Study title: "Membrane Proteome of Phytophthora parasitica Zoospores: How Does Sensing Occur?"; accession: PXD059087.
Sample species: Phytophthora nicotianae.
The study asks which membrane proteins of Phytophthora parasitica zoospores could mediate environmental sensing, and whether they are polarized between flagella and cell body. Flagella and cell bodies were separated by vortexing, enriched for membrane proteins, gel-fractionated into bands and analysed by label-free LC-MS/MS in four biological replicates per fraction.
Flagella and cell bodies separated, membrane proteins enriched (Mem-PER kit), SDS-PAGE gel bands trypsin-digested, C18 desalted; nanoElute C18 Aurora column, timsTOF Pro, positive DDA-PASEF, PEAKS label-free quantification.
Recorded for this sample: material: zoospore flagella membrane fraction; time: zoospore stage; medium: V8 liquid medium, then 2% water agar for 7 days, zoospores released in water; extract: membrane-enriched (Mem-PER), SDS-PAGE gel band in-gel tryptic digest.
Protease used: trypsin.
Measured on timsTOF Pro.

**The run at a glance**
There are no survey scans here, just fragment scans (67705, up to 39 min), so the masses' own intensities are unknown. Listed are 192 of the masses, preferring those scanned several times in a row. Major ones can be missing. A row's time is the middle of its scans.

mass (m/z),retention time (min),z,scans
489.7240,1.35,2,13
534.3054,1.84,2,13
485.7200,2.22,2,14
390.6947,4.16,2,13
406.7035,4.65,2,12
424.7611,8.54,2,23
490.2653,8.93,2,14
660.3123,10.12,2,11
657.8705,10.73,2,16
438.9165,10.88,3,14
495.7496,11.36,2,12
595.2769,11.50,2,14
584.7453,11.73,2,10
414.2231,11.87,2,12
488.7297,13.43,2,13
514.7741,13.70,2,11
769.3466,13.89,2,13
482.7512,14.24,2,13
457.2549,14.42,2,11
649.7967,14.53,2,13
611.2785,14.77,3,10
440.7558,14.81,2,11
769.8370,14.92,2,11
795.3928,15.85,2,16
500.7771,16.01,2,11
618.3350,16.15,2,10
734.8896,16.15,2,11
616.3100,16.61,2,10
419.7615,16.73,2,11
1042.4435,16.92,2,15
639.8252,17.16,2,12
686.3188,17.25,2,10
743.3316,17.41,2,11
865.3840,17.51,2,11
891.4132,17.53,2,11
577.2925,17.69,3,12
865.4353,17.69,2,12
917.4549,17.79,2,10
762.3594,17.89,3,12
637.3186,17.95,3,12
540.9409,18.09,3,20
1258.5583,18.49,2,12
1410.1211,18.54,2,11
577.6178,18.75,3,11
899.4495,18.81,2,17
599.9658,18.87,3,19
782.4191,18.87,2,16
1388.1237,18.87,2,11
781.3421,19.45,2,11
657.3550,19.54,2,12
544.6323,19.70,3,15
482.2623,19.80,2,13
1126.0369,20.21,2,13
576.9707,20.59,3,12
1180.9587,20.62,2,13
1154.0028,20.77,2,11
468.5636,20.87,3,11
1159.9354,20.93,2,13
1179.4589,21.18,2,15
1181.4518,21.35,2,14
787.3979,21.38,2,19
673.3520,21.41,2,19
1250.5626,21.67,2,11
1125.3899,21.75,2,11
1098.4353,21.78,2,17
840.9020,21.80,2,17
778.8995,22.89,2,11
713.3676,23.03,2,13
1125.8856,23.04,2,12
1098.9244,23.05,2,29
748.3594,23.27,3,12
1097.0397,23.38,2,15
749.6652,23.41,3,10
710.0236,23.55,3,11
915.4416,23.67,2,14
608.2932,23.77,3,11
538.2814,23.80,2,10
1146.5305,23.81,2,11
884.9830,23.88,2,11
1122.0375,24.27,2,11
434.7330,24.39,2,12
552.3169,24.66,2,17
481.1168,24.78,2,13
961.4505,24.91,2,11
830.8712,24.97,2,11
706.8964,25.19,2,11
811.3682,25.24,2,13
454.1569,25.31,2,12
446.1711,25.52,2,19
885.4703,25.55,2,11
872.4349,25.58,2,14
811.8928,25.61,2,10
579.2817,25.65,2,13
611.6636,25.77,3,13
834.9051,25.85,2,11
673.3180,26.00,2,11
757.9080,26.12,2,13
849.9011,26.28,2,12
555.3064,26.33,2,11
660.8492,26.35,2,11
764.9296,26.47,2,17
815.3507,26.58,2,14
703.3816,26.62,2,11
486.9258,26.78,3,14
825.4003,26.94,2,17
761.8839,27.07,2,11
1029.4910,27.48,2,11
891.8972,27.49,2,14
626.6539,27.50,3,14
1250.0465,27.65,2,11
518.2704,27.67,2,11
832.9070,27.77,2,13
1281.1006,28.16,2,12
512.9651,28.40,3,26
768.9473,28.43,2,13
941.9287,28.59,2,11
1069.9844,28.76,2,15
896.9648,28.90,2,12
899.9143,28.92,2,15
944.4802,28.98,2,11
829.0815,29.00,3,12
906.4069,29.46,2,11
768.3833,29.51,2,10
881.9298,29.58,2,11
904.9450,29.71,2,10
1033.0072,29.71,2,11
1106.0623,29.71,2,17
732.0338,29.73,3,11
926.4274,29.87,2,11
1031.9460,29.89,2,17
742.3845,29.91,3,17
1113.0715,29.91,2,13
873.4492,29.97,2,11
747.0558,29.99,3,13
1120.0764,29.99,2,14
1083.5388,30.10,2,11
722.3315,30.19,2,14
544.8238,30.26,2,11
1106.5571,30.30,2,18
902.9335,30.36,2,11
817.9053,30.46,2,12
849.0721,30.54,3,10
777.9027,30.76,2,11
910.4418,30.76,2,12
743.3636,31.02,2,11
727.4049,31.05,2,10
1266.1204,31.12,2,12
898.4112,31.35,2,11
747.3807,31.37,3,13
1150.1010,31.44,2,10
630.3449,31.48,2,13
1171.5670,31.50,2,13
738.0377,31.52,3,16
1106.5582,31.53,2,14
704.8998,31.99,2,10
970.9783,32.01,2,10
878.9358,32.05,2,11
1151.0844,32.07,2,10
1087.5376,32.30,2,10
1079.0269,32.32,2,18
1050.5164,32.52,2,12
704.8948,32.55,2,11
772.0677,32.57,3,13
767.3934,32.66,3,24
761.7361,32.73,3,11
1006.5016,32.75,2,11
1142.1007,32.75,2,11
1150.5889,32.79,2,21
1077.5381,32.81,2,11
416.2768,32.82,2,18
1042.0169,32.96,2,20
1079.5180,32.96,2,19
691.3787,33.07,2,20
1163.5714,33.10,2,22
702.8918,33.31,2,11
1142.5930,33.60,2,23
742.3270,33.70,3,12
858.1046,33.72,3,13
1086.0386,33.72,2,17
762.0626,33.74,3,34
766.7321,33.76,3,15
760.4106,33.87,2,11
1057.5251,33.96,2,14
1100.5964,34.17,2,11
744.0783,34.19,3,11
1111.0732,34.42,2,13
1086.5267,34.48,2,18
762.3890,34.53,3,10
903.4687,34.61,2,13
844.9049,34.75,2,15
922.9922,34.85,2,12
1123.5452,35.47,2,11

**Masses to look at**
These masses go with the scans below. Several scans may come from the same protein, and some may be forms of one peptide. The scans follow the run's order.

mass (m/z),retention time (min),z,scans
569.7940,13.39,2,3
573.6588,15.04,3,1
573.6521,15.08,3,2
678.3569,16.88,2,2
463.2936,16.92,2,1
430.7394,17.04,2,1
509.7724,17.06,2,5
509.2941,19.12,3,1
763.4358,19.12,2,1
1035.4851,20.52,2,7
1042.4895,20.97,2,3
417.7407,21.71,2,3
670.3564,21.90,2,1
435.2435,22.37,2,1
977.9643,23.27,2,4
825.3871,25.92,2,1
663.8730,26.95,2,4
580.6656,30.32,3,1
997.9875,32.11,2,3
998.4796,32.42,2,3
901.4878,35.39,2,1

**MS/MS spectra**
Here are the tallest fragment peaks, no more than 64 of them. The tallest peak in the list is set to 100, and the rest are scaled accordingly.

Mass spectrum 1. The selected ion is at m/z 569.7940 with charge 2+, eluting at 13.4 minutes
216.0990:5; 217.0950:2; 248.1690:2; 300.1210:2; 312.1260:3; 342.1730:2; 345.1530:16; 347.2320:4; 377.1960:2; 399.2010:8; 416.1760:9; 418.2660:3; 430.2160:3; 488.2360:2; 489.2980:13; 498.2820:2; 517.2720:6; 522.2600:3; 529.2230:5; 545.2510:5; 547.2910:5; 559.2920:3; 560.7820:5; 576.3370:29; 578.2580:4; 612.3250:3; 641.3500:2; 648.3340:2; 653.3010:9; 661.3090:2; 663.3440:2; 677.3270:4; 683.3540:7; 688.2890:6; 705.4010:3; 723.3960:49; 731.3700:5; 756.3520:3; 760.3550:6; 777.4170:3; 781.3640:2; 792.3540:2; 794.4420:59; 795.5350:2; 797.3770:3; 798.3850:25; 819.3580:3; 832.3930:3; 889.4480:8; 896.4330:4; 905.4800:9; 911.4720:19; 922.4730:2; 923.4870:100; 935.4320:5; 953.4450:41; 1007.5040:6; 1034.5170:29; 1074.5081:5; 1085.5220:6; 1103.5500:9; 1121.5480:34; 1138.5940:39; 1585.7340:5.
Possible sequences:
#1 SQEAFSAAVTK, 0.99
Source protein: Phosphoglycerate kinase (AM587_10005329, W2GFK5)
Fragment matches:
| m/z | ion |
|---|---|
| 923.4870 | y9 |
| 794.4420 | y8 |
| 723.3960 | y7 |
| 576.3370 | y6 |
| 1034.5170 | y10-NH3 |
| 489.2980 | y5 |
| 905.4800 | y9-H2O |
| 416.1760 | b4 |
| 517.2720 | y10-H2O++ |
| 216.0990 | b2 |
| 560.7820 | prec-H2O++ |
| 347.2320 | y3 |
| 777.4170 | y8-NH3 |
| 418.2660 | y4 |
| 705.4010 | y7-H2O |
| 792.3540 | b8 |

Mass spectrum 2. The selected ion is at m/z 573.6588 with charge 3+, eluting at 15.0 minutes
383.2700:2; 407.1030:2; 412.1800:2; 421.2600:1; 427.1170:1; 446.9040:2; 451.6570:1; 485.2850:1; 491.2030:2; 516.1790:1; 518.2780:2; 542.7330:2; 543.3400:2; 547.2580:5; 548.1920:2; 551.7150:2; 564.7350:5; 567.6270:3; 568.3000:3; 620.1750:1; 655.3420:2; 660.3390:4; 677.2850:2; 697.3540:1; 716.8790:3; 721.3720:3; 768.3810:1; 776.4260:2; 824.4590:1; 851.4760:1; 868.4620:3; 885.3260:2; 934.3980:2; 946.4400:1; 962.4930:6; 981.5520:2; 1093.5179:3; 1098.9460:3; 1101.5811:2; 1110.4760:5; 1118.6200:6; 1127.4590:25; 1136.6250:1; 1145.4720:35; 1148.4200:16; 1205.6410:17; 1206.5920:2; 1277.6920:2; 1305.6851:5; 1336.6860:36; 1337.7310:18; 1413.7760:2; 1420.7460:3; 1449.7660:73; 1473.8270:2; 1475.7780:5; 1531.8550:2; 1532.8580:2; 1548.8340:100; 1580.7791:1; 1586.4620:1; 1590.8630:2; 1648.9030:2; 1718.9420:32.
Possible sequences:
#1 AVVLMSHLGRPEGQPK, 0.90
Source protein: Phosphoglycerate kinase (AM587_10005329, W2GFK5)
Fragment matches:
| m/z | ion |
|---|---|
| 1548.8340 | y14 |
| 1449.7660 | y13 |
| 1336.6860 | y12 |
| 1718.9420 | prec |
| 1205.6410 | y11 |
| 1118.6200 | y10 |
| 1475.7780 | b14 |
| 660.3390 | y12-NH3++ |
| 868.4620 | y8 |
| 716.8790 | y13-NH3++ |
| 383.2700 | b4 |
| 655.3420 | y6 |
| 981.5520 | y9 |
| 1101.5811 | y10-NH3 |
| 824.4590 | y15++ |
| 851.4760 | b8 |

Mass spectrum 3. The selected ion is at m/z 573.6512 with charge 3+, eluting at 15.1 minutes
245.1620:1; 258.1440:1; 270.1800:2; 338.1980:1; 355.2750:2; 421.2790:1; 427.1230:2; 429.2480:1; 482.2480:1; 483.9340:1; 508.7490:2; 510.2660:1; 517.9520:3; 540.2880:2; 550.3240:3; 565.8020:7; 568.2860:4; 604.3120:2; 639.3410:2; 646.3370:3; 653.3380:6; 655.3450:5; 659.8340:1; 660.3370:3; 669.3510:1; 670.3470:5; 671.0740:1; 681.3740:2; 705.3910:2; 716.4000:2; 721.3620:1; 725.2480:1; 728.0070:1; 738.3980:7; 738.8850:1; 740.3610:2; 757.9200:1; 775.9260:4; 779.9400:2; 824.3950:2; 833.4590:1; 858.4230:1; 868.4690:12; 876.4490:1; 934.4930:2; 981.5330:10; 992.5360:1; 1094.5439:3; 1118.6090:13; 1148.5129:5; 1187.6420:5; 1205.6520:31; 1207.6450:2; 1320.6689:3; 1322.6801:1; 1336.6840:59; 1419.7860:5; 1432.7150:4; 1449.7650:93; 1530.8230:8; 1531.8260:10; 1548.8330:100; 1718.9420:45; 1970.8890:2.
Same precursor as scan 2 and at about the same time. Shared peaks include that scan's y6, y8, y9, y10, y11, y12, y13 and y14.
Possible sequences:
#1 AVVLMSHLGRPEGQPK, 0.99
Source protein: Phosphoglycerate kinase (AM587_10005329, W2GFK5)
Fragment matches:
| m/z | ion |
|---|---|
| 1548.8330 | y14 |
| 1449.7650 | y13 |
| 1336.6840 | y12 |
| 1718.9420 | prec |
| 1205.6520 | y11 |
| 1118.6090 | y10 |
| 868.4690 | y8 |
| 1531.8260 | y14-NH3 |
| 981.5330 | y9 |
| 1530.8230 | y14-H2O |
| 738.3980 | b7 |
| 655.3450 | y6 |
| 1187.6420 | y11-H2O |
| 1432.7150 | y13-NH3 |
| 660.3370 | y12-NH3++ |
| 270.1800 | b3 |
| 540.2880 | y5-H2O |
| 833.4590 | b8-H2O |
| 429.2480 | y4 |
| 659.8340 | y12-H2O++ |

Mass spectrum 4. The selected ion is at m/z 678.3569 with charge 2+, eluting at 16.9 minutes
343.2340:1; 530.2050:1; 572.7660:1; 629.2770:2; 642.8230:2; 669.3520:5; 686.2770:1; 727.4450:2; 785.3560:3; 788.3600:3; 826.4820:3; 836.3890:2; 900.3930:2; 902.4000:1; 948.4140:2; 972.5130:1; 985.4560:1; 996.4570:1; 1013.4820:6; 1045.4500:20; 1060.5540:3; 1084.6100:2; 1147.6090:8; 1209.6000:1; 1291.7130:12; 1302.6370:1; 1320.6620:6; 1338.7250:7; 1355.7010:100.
Possible sequences:
#1 AHSSM(ox)VGVDLPVK, 0.99
Source protein: Phosphoglycerate kinase (AM587_10005329, W2GFK5)
Fragment matches:
| m/z | ion |
|---|---|
| 1355.7010 | prec |
| 1147.6090 | y11 |
| 1013.4820 | b10 |
| 669.3520 | prec-H2O++ |
| 785.3560 | b8 |
| 1060.5540 | y10 |
| 629.2770 | b6 |
| 642.8230 | y12++ |
| 900.3930 | b9 |
| 727.4450 | y7 |
| 836.3890 | b9-CH4SO |
| 530.2050 | b5 |
| 1209.6000 | b12 |
| 343.2340 | y3 |

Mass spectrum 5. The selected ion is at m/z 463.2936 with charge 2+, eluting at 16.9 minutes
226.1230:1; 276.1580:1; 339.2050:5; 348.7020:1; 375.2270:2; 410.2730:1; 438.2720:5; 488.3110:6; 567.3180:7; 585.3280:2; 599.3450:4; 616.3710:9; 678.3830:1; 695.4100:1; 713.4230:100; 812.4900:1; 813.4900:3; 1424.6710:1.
Possible sequences:
#1 IVPQIVEK, 0.99
Source protein: Phosphoglycerate kinase (AM587_10005329, W2GFK5)
Fragment matches:
| m/z | ion |
|---|---|
| 713.4230 | y6 |
| 616.3710 | y5 |
| 567.3180 | int(PQIVE) |
| 488.3110 | y4 |
| 438.2720 | b4 |
| 339.2050 | int(PQI) |
| 599.3450 | y5-NH3 |
| 375.2270 | y3 |
| 695.4100 | y6-H2O |
| 812.4900 | y7 |
| 276.1580 | y2 |
| 348.7020 | y6-NH3++ |

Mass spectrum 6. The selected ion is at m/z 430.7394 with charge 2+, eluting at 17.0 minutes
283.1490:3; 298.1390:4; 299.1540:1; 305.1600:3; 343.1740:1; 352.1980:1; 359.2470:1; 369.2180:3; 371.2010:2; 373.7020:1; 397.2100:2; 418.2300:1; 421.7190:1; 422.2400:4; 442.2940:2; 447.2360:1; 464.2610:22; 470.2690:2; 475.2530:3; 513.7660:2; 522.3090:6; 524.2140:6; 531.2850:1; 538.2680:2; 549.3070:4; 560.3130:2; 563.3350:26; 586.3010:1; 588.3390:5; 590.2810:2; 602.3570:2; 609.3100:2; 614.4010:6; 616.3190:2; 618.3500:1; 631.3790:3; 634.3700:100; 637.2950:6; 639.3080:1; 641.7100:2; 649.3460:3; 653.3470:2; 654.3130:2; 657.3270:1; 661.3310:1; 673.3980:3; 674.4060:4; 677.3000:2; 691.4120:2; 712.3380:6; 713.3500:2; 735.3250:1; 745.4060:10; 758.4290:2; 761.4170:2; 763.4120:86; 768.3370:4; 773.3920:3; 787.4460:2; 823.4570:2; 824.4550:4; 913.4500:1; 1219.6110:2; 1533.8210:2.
Possible sequences:
#1 PEAVAAFR, 0.98
Source protein: Phosphoglycerate kinase (AM587_10005329, W2GFK5)
Fragment matches:
| m/z | ion |
|---|---|
| 634.3700 | y6 |
| 763.4120 | y7 |
| 563.3350 | y5 |
| 464.2610 | y4 |
| 745.4060 | y7-H2O |
| 298.1390 | b3 |
| 305.1600 | y2-NH3 |
| 397.2100 | b4 |
| 373.7020 | y7-NH3++ |
| 447.2360 | y4-NH3 |

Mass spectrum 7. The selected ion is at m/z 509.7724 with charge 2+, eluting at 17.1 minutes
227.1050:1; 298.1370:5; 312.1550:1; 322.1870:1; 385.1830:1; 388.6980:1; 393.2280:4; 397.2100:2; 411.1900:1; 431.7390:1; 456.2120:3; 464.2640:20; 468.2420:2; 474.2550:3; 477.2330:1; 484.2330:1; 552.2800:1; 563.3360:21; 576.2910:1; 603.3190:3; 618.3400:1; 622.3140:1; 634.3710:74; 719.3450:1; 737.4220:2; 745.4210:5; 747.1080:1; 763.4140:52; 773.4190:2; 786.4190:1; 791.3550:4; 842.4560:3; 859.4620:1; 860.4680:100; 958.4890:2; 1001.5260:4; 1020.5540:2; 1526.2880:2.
Relative to scan 6, the neutral mass is about 158.07 Da heavier. Recurring here: scan 6's y4, y5, y6 and y7. Moved by the same mass: scan 6's b3 to 456.2120 (b5 here).
Possible sequences:
#1 ASPEAVAAFR, 0.99
Source protein: Phosphoglycerate kinase (AM587_10005329, W2GFK5)
Fragment matches:
| m/z | ion |
|---|---|
| 860.4680 | y8 |
| 634.3710 | y6 |
| 763.4140 | y7 |
| 563.3360 | y5 |
| 464.2640 | y4 |
| 393.2280 | y3 |
| 474.2550 | y9++ |
| 456.2120 | b5 |
| 842.4560 | y8-H2O |
| 397.2100 | int(PEAV) |
| 227.1050 | int(PE) |
| 322.1870 | y2 |

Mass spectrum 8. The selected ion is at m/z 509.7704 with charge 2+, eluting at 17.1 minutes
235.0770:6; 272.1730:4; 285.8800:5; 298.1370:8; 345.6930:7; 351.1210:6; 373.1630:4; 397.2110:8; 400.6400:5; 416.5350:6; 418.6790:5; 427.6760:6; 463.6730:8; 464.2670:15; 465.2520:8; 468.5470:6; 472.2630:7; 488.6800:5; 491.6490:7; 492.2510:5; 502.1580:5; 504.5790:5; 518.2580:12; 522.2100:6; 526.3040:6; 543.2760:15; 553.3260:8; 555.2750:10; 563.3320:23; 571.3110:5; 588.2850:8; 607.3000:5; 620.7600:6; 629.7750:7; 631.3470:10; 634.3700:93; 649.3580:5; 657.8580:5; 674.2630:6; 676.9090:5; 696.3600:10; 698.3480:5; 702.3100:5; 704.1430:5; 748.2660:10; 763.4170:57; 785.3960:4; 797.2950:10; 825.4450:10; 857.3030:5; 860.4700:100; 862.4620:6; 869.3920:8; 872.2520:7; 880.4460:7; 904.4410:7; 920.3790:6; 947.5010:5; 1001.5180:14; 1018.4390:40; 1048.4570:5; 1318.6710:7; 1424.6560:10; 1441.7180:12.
Same precursor as scan 7 and at about the same time. Shared peaks include scan 7's y4, y5, y6, y7 and y8.
Possible sequences:
#1 ASPEAVAAFR, 0.99
Source protein: Phosphoglycerate kinase (AM587_10005329, W2GFK5)
Fragment matches:
| m/z | ion |
|---|---|
| 860.4700 | y8 |
| 634.3700 | y6 |
| 763.4170 | y7 |
| 563.3320 | y5 |
| 464.2670 | y4 |
| 555.2750 | b6 |
| 465.2520 | y9-H2O++ |
| 397.2110 | int(PEAV) |
| 947.5010 | y9 |

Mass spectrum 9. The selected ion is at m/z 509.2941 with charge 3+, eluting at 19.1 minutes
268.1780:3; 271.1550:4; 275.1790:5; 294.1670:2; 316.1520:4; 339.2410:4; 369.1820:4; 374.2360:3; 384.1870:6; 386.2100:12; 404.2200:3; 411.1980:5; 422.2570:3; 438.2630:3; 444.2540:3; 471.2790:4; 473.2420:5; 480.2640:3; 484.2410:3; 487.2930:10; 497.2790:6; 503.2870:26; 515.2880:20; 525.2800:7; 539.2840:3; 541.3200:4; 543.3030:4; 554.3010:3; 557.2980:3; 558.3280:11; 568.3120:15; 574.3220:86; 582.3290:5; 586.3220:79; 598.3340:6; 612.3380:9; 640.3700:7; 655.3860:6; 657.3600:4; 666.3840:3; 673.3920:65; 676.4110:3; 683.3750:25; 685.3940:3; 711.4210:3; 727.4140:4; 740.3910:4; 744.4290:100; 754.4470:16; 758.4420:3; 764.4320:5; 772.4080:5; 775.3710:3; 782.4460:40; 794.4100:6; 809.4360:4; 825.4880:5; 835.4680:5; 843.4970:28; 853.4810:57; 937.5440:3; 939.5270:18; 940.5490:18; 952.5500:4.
Possible sequences:
#1 AKDSLAPVAVAVEQK, 0.99
Source protein: Phosphoglycerate kinase (AM587_10005329, W2GFK5)
Fragment matches:
| m/z | ion |
|---|---|
| 744.4290 | y7 |
| 574.3220 | y5 |
| 586.3220 | b6 |
| 673.3920 | y6 |
| 853.4810 | b9 |
| 782.4460 | b8 |
| 843.4970 | y8 |
| 503.2870 | y4 |
| 683.3750 | b7 |
| 515.2880 | b5 |
| 940.5490 | y9 |
| 754.4470 | a8 |
| 568.3120 | b6-H2O |
| 558.3280 | a6 |
| 487.2930 | a5 |
| 497.2790 | b5-H2O |
| 384.1870 | b4-H2O |
| 655.3860 | y6-H2O |
| 764.4320 | b8-H2O |
| 835.4680 | b9-H2O |
| 825.4880 | y8-H2O |
| 952.5500 | b10 |
| 316.1520 | int(DSL) |
| 557.2980 | y5-NH3 |
| 422.2570 | y8++ |
| 404.2200 | y3 |

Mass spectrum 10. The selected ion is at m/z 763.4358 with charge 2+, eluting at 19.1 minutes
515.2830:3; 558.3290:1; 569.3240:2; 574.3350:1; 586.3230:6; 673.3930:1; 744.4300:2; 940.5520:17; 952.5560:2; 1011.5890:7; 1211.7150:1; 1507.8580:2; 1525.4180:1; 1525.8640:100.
Same neutral mass as scan 9, in a different charge state and at about the same time. Recurring here: scan 9's b5, b6, b10, y6, y7 and y9.
Possible sequences:
#1 AKDSLAPVAVAVEQK, 0.90
Source protein: Phosphoglycerate kinase (AM587_10005329, W2GFK5)
Fragment matches:
| m/z | ion |
|---|---|
| 1525.8640 | prec |
| 940.5520 | y9 |
| 1011.5890 | y10 |
| 586.3230 | b6 |
| 515.2830 | b5 |
| 952.5560 | b10 |
| 744.4300 | y7 |
| 558.3290 | a6 |
| 1211.7150 | y12 |
| 673.3930 | y6 |

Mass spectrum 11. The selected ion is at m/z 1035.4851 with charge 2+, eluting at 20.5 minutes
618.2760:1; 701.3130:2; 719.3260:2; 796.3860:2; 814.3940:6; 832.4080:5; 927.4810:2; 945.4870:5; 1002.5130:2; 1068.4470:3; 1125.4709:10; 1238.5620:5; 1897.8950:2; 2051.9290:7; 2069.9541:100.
Possible sequences:
#1 ATESGATTIIGGGDTATC(cam)C(cam)VK, 0.90
Source protein: Phosphoglycerate kinase (AM587_10005329, W2GFK5)
Fragment matches:
| m/z | ion |
|---|---|
| 2069.9541 | prec |
| 1125.4709 | y11 |
| 814.3940 | b9-H2O |
| 1238.5620 | y12 |
| 832.4080 | b9 |
| 945.4870 | b10 |
| 1068.4470 | y10 |
| 1002.5130 | b11 |
| 719.3260 | b8 |
| 1897.8950 | y19 |
| 701.3130 | b8-H2O |
| 927.4810 | b10-H2O |
| 618.2760 | b7 |

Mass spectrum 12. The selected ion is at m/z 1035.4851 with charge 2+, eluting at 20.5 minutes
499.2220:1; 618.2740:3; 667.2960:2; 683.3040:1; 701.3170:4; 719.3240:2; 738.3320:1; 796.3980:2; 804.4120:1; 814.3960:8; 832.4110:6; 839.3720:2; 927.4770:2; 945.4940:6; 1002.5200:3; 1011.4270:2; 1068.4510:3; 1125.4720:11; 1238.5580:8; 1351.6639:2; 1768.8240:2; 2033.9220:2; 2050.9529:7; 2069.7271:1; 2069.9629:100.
Same precursor as scan 11 and at about the same time. The peaks in common include scan 11's b7, b8, b9, b10, b11, y10, y11 and y12.
Possible sequences:
#1 ATESGATTIIGGGDTATC(cam)C(cam)VK, 0.99
Source protein: Phosphoglycerate kinase (AM587_10005329, W2GFK5)
Fragment matches:
| m/z | ion |
|---|---|
| 2069.9629 | prec |
| 1125.4720 | y11 |
| 1238.5580 | y12 |
| 814.3960 | b9-H2O |
| 832.4110 | b9 |
| 945.4940 | b10 |
| 701.3170 | b8-H2O |
| 1002.5200 | b11 |
| 1068.4510 | y10 |
| 618.2740 | b7 |
| 1011.4270 | y9 |
| 667.2960 | y5 |
| 927.4770 | b10-H2O |
| 719.3240 | b8 |
| 839.3720 | y7 |
| 1768.8240 | y18 |
| 738.3320 | y6 |
| 499.2220 | b6-H2O |
| 804.4120 | a9 |

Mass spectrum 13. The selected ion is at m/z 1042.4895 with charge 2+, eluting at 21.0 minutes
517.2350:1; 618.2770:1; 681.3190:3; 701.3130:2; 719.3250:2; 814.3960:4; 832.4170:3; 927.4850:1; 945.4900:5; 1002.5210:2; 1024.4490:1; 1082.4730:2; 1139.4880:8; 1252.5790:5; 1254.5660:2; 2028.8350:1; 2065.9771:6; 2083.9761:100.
Possible sequences:
#1 ATESGATTIIGGGDTATC(pam)C(cam)VK, 0.35
Source protein: Phosphoglycerate kinase (AM587_10005329, W2GFK5), if the peptide is right
Fragment matches:
| m/z | ion |
|---|---|
| 2083.9761 | prec |
| 1139.4880 | y11 |
| 1252.5790 | y12 |
| 945.4900 | b10 |
| 814.3960 | b9-H2O |
| 681.3190 | y5 |
| 832.4170 | b9 |
| 719.3250 | b8 |
| 701.3130 | b8-H2O |
| 1002.5210 | b11 |
| 1082.4730 | y10 |
| 517.2350 | b6 |
| 927.4850 | b10-H2O |
| 618.2770 | b7 |

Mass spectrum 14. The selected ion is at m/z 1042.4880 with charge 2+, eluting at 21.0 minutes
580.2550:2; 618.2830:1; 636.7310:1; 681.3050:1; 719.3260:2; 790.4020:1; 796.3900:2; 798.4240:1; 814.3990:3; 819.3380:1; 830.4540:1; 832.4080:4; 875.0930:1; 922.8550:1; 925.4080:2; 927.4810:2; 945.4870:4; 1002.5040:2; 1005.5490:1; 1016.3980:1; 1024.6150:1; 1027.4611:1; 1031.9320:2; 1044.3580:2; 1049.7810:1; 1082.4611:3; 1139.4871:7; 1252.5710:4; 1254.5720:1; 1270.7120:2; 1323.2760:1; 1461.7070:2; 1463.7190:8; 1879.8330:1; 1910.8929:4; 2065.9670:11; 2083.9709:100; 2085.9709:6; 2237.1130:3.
Possible sequences:
#1 ATESGATTIIGGGDTATC(pam)C(cam)VK, 0.40
Source protein: Phosphoglycerate kinase (AM587_10005329, W2GFK5), if the peptide is right
Fragment matches:
| m/z | ion |
|---|---|
| 2083.9709 | prec |
| 1139.4871 | y11 |
| 1252.5710 | y12 |
| 945.4870 | b10 |
| 832.4080 | b9 |
| 1082.4611 | y10 |
| 814.3990 | b9-H2O |
| 719.3260 | b8 |
| 1002.5040 | b11 |
| 927.4810 | b10-H2O |
| 580.2550 | y4 |
| 618.2830 | b7 |
| 681.3050 | y5 |

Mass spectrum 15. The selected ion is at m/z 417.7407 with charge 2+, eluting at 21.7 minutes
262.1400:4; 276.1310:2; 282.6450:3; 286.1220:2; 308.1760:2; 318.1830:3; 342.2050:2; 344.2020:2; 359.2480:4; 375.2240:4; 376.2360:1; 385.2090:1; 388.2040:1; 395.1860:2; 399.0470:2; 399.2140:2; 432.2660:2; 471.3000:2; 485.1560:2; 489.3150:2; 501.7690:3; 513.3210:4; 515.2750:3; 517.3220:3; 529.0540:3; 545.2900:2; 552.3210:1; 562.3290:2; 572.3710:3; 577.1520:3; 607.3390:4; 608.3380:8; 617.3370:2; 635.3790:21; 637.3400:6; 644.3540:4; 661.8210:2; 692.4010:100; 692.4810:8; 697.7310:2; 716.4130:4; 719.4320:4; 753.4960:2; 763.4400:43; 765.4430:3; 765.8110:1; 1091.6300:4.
Possible sequences:
#1 AAGFLLDK, 0.99
Source protein: Phosphoglycerate kinase (AM587_10005329, W2GFK5)
Fragment matches:
| m/z | ion |
|---|---|
| 692.4010 | y6 |
| 763.4400 | y7 |
| 635.3790 | y5 |
| 262.1400 | y2 |
| 375.2240 | y3 |
| 318.1830 | int(GFL) |
| 342.2050 | int(LLD) |

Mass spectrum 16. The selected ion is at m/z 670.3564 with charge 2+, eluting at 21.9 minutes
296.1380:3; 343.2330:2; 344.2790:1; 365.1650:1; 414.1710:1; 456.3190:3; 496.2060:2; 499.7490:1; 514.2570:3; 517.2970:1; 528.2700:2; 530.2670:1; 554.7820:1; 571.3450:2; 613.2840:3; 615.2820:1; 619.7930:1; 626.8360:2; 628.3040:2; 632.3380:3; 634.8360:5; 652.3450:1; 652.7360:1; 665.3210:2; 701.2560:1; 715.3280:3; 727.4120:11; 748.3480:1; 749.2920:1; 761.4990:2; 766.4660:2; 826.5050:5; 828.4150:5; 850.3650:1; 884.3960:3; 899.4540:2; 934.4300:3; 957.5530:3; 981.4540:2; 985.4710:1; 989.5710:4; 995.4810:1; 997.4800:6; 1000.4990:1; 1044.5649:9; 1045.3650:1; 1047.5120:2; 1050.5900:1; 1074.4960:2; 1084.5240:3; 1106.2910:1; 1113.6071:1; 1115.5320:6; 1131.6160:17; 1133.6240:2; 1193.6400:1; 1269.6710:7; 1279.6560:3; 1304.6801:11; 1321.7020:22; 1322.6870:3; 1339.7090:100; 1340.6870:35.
Relative to scan 4, the neutral mass is about 16.00 Da lighter. Shared peaks include scan 4's y3. Shifted by that mass: scan 4's b6 to 613.2840, b9 to 884.3960, b10 to 997.4800, y10 to 1044.5649, y11 to 1131.6160.
Possible sequences:
#1 AHSSMVGVDLPVK, 0.99
Source protein: Phosphoglycerate kinase (AM587_10005329, W2GFK5)
Fragment matches:
| m/z | ion |
|---|---|
| 1339.7090 | prec |
| 1131.6160 | y11 |
| 1044.5649 | y10 |
| 997.4800 | b10 |
| 634.8360 | y12++ |
| 826.5050 | y8 |
| 456.3190 | y4 |
| 884.3960 | b9 |
| 613.2840 | b6 |
| 296.1380 | b3 |
| 957.5530 | y9 |
| 343.2330 | y3 |
| 571.3450 | y5 |
| 496.2060 | b5-H2O |
| 1113.6071 | y11-H2O |
Another precursor seems to contribute: LLDTALSGSSYSK/2 at m/z 671.35, with y7 715.3280, y8 828.4150, y9 899.4540, y10 1000.4990

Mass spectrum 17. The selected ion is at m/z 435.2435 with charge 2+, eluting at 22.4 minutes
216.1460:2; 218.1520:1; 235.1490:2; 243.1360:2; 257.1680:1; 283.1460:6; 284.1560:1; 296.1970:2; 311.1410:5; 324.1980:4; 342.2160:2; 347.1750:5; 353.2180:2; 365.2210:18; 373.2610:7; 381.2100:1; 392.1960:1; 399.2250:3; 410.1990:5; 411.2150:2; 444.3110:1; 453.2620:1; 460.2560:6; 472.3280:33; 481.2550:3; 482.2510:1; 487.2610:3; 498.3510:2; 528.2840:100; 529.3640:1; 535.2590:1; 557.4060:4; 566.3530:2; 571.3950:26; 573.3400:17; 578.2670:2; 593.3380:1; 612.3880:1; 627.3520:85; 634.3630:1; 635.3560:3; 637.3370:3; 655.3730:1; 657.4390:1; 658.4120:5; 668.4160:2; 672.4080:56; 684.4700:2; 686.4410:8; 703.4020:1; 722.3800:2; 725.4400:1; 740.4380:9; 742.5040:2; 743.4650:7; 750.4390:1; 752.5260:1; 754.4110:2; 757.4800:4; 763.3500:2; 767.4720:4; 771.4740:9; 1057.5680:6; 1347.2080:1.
Possible sequences:
#1 ELVYFAK, 0.98
Source protein: Phosphoglycerate kinase (AM587_10005329, W2GFK5)
Fragment matches:
| m/z | ion |
|---|---|
| 528.2840 | y4 |
| 627.3520 | y5 |
| 365.2210 | y3 |
| 740.4380 | y6 |
| 283.1460 | int(YF-CO) |
| 311.1410 | int(YF) |
| 324.1980 | b3-H2O |
| 487.2610 | b4-H2O |
| 243.1360 | b2 |
| 218.1520 | y2 |

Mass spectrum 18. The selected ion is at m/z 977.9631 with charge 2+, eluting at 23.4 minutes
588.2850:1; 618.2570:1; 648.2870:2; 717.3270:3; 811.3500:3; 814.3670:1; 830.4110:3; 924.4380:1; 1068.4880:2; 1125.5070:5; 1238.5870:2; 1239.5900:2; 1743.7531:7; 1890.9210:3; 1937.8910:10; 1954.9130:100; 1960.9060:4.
Possible sequences:
#1 VINNM(ox)EIGGSLYDEEGAK, 0.90
Source protein: Phosphoglycerate kinase (AM587_10005329, W2GFK5)
Fragment matches:
| m/z | ion |
|---|---|
| 1954.9130 | prec |
| 1125.5070 | y11 |
| 830.4110 | b7 |
| 717.3270 | b6 |
| 811.3500 | y7 |
| 1068.4880 | y10 |
| 1239.5900 | y12 isotope |
| 1238.5870 | y12 |
| 648.2870 | y6 |
| 924.4380 | y8 |
| 588.2850 | b5 |

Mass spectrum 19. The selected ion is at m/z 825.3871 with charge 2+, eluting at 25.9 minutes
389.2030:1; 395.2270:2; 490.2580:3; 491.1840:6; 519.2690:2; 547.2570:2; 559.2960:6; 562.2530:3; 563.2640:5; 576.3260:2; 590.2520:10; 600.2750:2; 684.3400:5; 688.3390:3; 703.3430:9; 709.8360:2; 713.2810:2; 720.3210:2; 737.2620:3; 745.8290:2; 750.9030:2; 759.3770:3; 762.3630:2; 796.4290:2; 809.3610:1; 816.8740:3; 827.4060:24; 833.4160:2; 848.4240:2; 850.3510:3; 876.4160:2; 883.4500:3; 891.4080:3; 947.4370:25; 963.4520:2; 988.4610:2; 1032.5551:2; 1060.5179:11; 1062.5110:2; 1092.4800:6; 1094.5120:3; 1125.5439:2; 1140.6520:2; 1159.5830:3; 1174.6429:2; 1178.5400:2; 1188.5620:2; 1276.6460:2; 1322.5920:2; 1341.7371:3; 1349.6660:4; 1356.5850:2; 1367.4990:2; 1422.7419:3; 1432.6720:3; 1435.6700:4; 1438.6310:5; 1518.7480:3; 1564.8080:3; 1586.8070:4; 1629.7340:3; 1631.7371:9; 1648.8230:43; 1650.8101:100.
Possible sequences:
#1 VDEM(ox)VIGGGM(ox)AYTFK, 0.99
Source protein: Phosphoglycerate kinase (AM587_10005329, W2GFK5)
Fragment matches:
| m/z | ion |
|---|---|
| 947.4370 | y9 |
| 1060.5179 | y10 |
| 590.2520 | b5 |
| 703.3430 | b6 |
| 491.1840 | b4 |
| 1092.4800 | b11 |
| 1435.6700 | y13 |
| 816.8740 | prec-NH3++ |
| 1159.5830 | y11 |
| 1356.5850 | b13 |
| 709.8360 | y13-NH3++ |
| 395.2270 | y3 |

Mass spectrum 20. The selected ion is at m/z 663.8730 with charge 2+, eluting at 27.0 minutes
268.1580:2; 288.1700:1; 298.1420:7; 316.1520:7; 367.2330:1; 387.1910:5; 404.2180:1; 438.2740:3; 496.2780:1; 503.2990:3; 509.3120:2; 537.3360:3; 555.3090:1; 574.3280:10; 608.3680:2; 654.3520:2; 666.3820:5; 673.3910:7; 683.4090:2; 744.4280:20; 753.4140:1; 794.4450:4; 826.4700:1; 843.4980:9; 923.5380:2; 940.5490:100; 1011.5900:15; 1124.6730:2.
Compared with scan 10, the neutral mass is about 199.13 Da lighter. Recurring here: scan 10's y6, y7, y9 and y10. Moved by the same mass: scan 10's b5 to 316.1520 (b3 here), b6 to 387.1910 (b4 here), b10 to 753.4140 (b8 here).
Possible sequences:
#1 DSLAPVAVAVEQK, 0.99
Source protein: Phosphoglycerate kinase (AM587_10005329, W2GFK5)
Fragment matches:
| m/z | ion |
|---|---|
| 940.5490 | y9 |
| 744.4280 | y7 |
| 1011.5900 | y10 |
| 574.3280 | y5 |
| 843.4980 | y8 |
| 298.1420 | b3-H2O |
| 673.3910 | y6 |
| 316.1520 | b3 |
| 387.1910 | b4 |
| 438.2740 | int(PVAVA) |
| 1124.6730 | y11 |
| 654.3520 | b7 |
| 923.5380 | b10 |
| 753.4140 | b8 |
| 367.2330 | int(PVAV) |
| 826.4700 | y8-NH3 |
| 404.2180 | y3 |

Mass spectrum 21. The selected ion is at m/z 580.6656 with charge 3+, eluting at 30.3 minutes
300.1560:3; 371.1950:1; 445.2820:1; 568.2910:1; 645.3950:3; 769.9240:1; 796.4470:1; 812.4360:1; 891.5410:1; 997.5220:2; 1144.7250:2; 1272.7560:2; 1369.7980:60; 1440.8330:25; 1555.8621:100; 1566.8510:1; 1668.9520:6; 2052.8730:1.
Possible sequences:
#1 ALDAPQRPFVSILGGAK, 0.99
Source protein: Phosphoglycerate kinase (AM587_10005329, W2GFK5)
Fragment matches:
| m/z | ion |
|---|---|
| 1555.8621 | y15 |
| 1369.7980 | y13 |
| 1440.8330 | y14 |
| 1668.9520 | y16 |
| 645.3950 | y7 |
| 300.1560 | b3 |
| 1272.7560 | y12 |
| 769.9240 | y15-NH3++ |
| 445.2820 | y5 |
| 891.5410 | y9 |
| 371.1950 | b4 |

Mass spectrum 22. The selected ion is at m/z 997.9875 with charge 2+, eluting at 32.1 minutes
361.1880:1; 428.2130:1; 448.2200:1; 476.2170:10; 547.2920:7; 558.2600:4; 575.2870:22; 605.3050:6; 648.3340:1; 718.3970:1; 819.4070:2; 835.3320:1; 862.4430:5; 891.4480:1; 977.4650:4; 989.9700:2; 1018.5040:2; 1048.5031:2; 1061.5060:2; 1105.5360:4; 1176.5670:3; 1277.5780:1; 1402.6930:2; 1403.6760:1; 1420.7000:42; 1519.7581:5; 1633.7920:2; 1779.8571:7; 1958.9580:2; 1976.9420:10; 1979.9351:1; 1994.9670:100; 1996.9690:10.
Possible sequences:
#1 VDFNVPFAQDGSISNTQR, 0.99
Source protein: Phosphoglycerate kinase (AM587_10005329, W2GFK5)
Fragment matches:
| m/z | ion |
|---|---|
| 1994.9670 | prec |
| 1420.7000 | y13 |
| 575.2870 | b5 |
| 476.2170 | b4 |
| 547.2920 | a5 |
| 605.3050 | y5 |
| 862.4430 | y8 |
| 1519.7581 | y14 |
| 977.4650 | y9 |
| 558.2600 | b5-NH3 |
| 1105.5360 | y10 |
| 1176.5670 | y11 |
| 1633.7920 | y15 |
| 1018.5040 | b9 |
| 819.4070 | b7 |
| 1402.6930 | y13-H2O |
| 448.2200 | a4 |
| 718.3970 | y6 |
| 361.1880 | int(FNV) |
| 1277.5780 | b12 |
| 1403.6760 | y13-NH3 |

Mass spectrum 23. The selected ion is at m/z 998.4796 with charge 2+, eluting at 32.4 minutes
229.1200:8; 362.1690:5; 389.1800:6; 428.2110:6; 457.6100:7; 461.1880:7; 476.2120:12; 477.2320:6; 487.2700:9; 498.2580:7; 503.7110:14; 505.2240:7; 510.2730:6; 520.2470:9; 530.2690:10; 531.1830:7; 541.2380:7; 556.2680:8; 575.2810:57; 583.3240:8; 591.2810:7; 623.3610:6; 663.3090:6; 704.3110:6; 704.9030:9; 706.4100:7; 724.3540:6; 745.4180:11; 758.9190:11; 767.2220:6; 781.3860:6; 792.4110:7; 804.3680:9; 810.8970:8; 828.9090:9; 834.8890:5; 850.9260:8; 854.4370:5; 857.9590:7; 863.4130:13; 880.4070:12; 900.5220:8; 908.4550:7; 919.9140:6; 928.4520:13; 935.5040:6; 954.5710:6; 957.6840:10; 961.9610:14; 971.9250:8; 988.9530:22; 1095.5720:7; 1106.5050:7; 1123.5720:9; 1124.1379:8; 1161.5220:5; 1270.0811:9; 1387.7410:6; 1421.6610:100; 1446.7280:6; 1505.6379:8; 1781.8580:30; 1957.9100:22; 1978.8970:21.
Possible sequences:
#1 VDFNVPFAQDGSISNTQ(deam)R, 0.45
#2 VDFNVPFAQDGSISN(deam)TQR, 0.35
Source protein: Phosphoglycerate kinase (AM587_10005329, W2GFK5), if the peptide is right
Fragment matches under the best match:
| m/z | ion |
|---|---|
| 1421.6610 | y13 |
| 575.2810 | b5 |
| 863.4130 | y8 |
| 476.2120 | b4 |
| 1106.5050 | y10 |
| 362.1690 | b3 |

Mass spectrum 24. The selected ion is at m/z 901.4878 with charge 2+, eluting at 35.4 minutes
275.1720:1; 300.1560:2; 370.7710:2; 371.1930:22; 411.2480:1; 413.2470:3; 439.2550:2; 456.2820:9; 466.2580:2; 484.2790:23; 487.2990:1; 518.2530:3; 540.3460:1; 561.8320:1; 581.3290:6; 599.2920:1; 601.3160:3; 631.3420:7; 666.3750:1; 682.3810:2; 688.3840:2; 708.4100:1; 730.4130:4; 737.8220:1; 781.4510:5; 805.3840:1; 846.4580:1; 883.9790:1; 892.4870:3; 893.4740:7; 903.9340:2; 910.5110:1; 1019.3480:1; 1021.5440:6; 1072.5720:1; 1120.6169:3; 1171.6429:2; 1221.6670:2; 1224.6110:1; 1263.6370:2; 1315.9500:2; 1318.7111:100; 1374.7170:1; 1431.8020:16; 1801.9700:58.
Possible sequences:
#1 IDAALPTVQYVLDQGAK, 0.99
Source protein: Phosphoglycerate kinase (AM587_10005329, W2GFK5)
Fragment matches:
| m/z | ion |
|---|---|
| 1318.7111 | y12 |
| 1801.9700 | prec |
| 484.2790 | b5 |
| 371.1930 | b4 |
| 1431.8020 | y13 |
| 456.2820 | a5 |
| 893.4740 | y8 |
| 631.3420 | y6 |
| 1021.5440 | y9 |
| 581.3290 | b6 |
| 781.4510 | b8 |
| 730.4130 | y7 |
| 1120.6169 | y10 |
| 892.4870 | prec-H2O++ |
| 518.2530 | y5 |
| 300.1560 | b3 |
| 1171.6429 | b11 |
| 1221.6670 | y11 |
| 466.2580 | b5-H2O |
| 682.3810 | b7 |
| 275.1720 | y3 |
| 1072.5720 | b10 |

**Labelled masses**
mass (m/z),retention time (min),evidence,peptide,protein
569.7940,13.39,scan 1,SQEAFSAAVTK,Phosphoglycerate kinase (W2GFK5)
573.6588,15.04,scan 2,AVVLMSHLGRPEGQPK,Phosphoglycerate kinase (W2GFK5)
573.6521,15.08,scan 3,AVVLMSHLGRPEGQPK,Phosphoglycerate kinase (W2GFK5)
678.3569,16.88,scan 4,AHSSM(ox)VGVDLPVK,Phosphoglycerate kinase (W2GFK5)
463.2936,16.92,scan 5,IVPQIVEK,Phosphoglycerate kinase (W2GFK5)
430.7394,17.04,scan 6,PEAVAAFR,Phosphoglycerate kinase (W2GFK5)
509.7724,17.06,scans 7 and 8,ASPEAVAAFR,Phosphoglycerate kinase (W2GFK5)
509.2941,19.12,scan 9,AKDSLAPVAVAVEQK,Phosphoglycerate kinase (W2GFK5)
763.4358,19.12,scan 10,AKDSLAPVAVAVEQK,Phosphoglycerate kinase (W2GFK5)
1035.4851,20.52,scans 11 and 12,ATESGATTIIGGGDTATC(cam)C(cam)VK,Phosphoglycerate kinase (W2GFK5)
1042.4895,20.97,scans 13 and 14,ATESGATTIIGGGDTATC(pam)C(cam)VK (only a guess),"Phosphoglycerate kinase (W2GFK5), if the peptide is right"
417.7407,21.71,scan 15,AAGFLLDK,Phosphoglycerate kinase (W2GFK5)
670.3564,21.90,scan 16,AHSSMVGVDLPVK,Phosphoglycerate kinase (W2GFK5)
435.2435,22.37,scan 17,ELVYFAK,Phosphoglycerate kinase (W2GFK5)
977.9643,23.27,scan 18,VINNM(ox)EIGGSLYDEEGAK,Phosphoglycerate kinase (W2GFK5)
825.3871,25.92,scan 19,VDEM(ox)VIGGGM(ox)AYTFK,Phosphoglycerate kinase (W2GFK5)
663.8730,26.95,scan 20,DSLAPVAVAVEQK,Phosphoglycerate kinase (W2GFK5)
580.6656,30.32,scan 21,ALDAPQRPFVSILGGAK,Phosphoglycerate kinase (W2GFK5)
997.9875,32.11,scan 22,VDFNVPFAQDGSISNTQR,Phosphoglycerate kinase (W2GFK5)
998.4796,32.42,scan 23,VDFNVPFAQDGSISNTQ(deam)R (only a guess),"Phosphoglycerate kinase (W2GFK5), if the peptide is right"
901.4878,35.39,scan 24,IDAALPTVQYVLDQGAK,Phosphoglycerate kinase (W2GFK5)

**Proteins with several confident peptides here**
- Scans 1, 2, 3, 4, 5, 6, 7, 8, 9, 10, 11, 12, 15, 16, 17, 18, 19, 20, 21, 22 and 24: 16 peptides of Phosphoglycerate kinase (AM587_10005329, W2GFK5). These scans cover residues 20-85, 139-148, 169-213, 228-242, 244-269, 317-327 and 359-379 of its 414 residues. Scans 13, 14 and 23 may belong here too.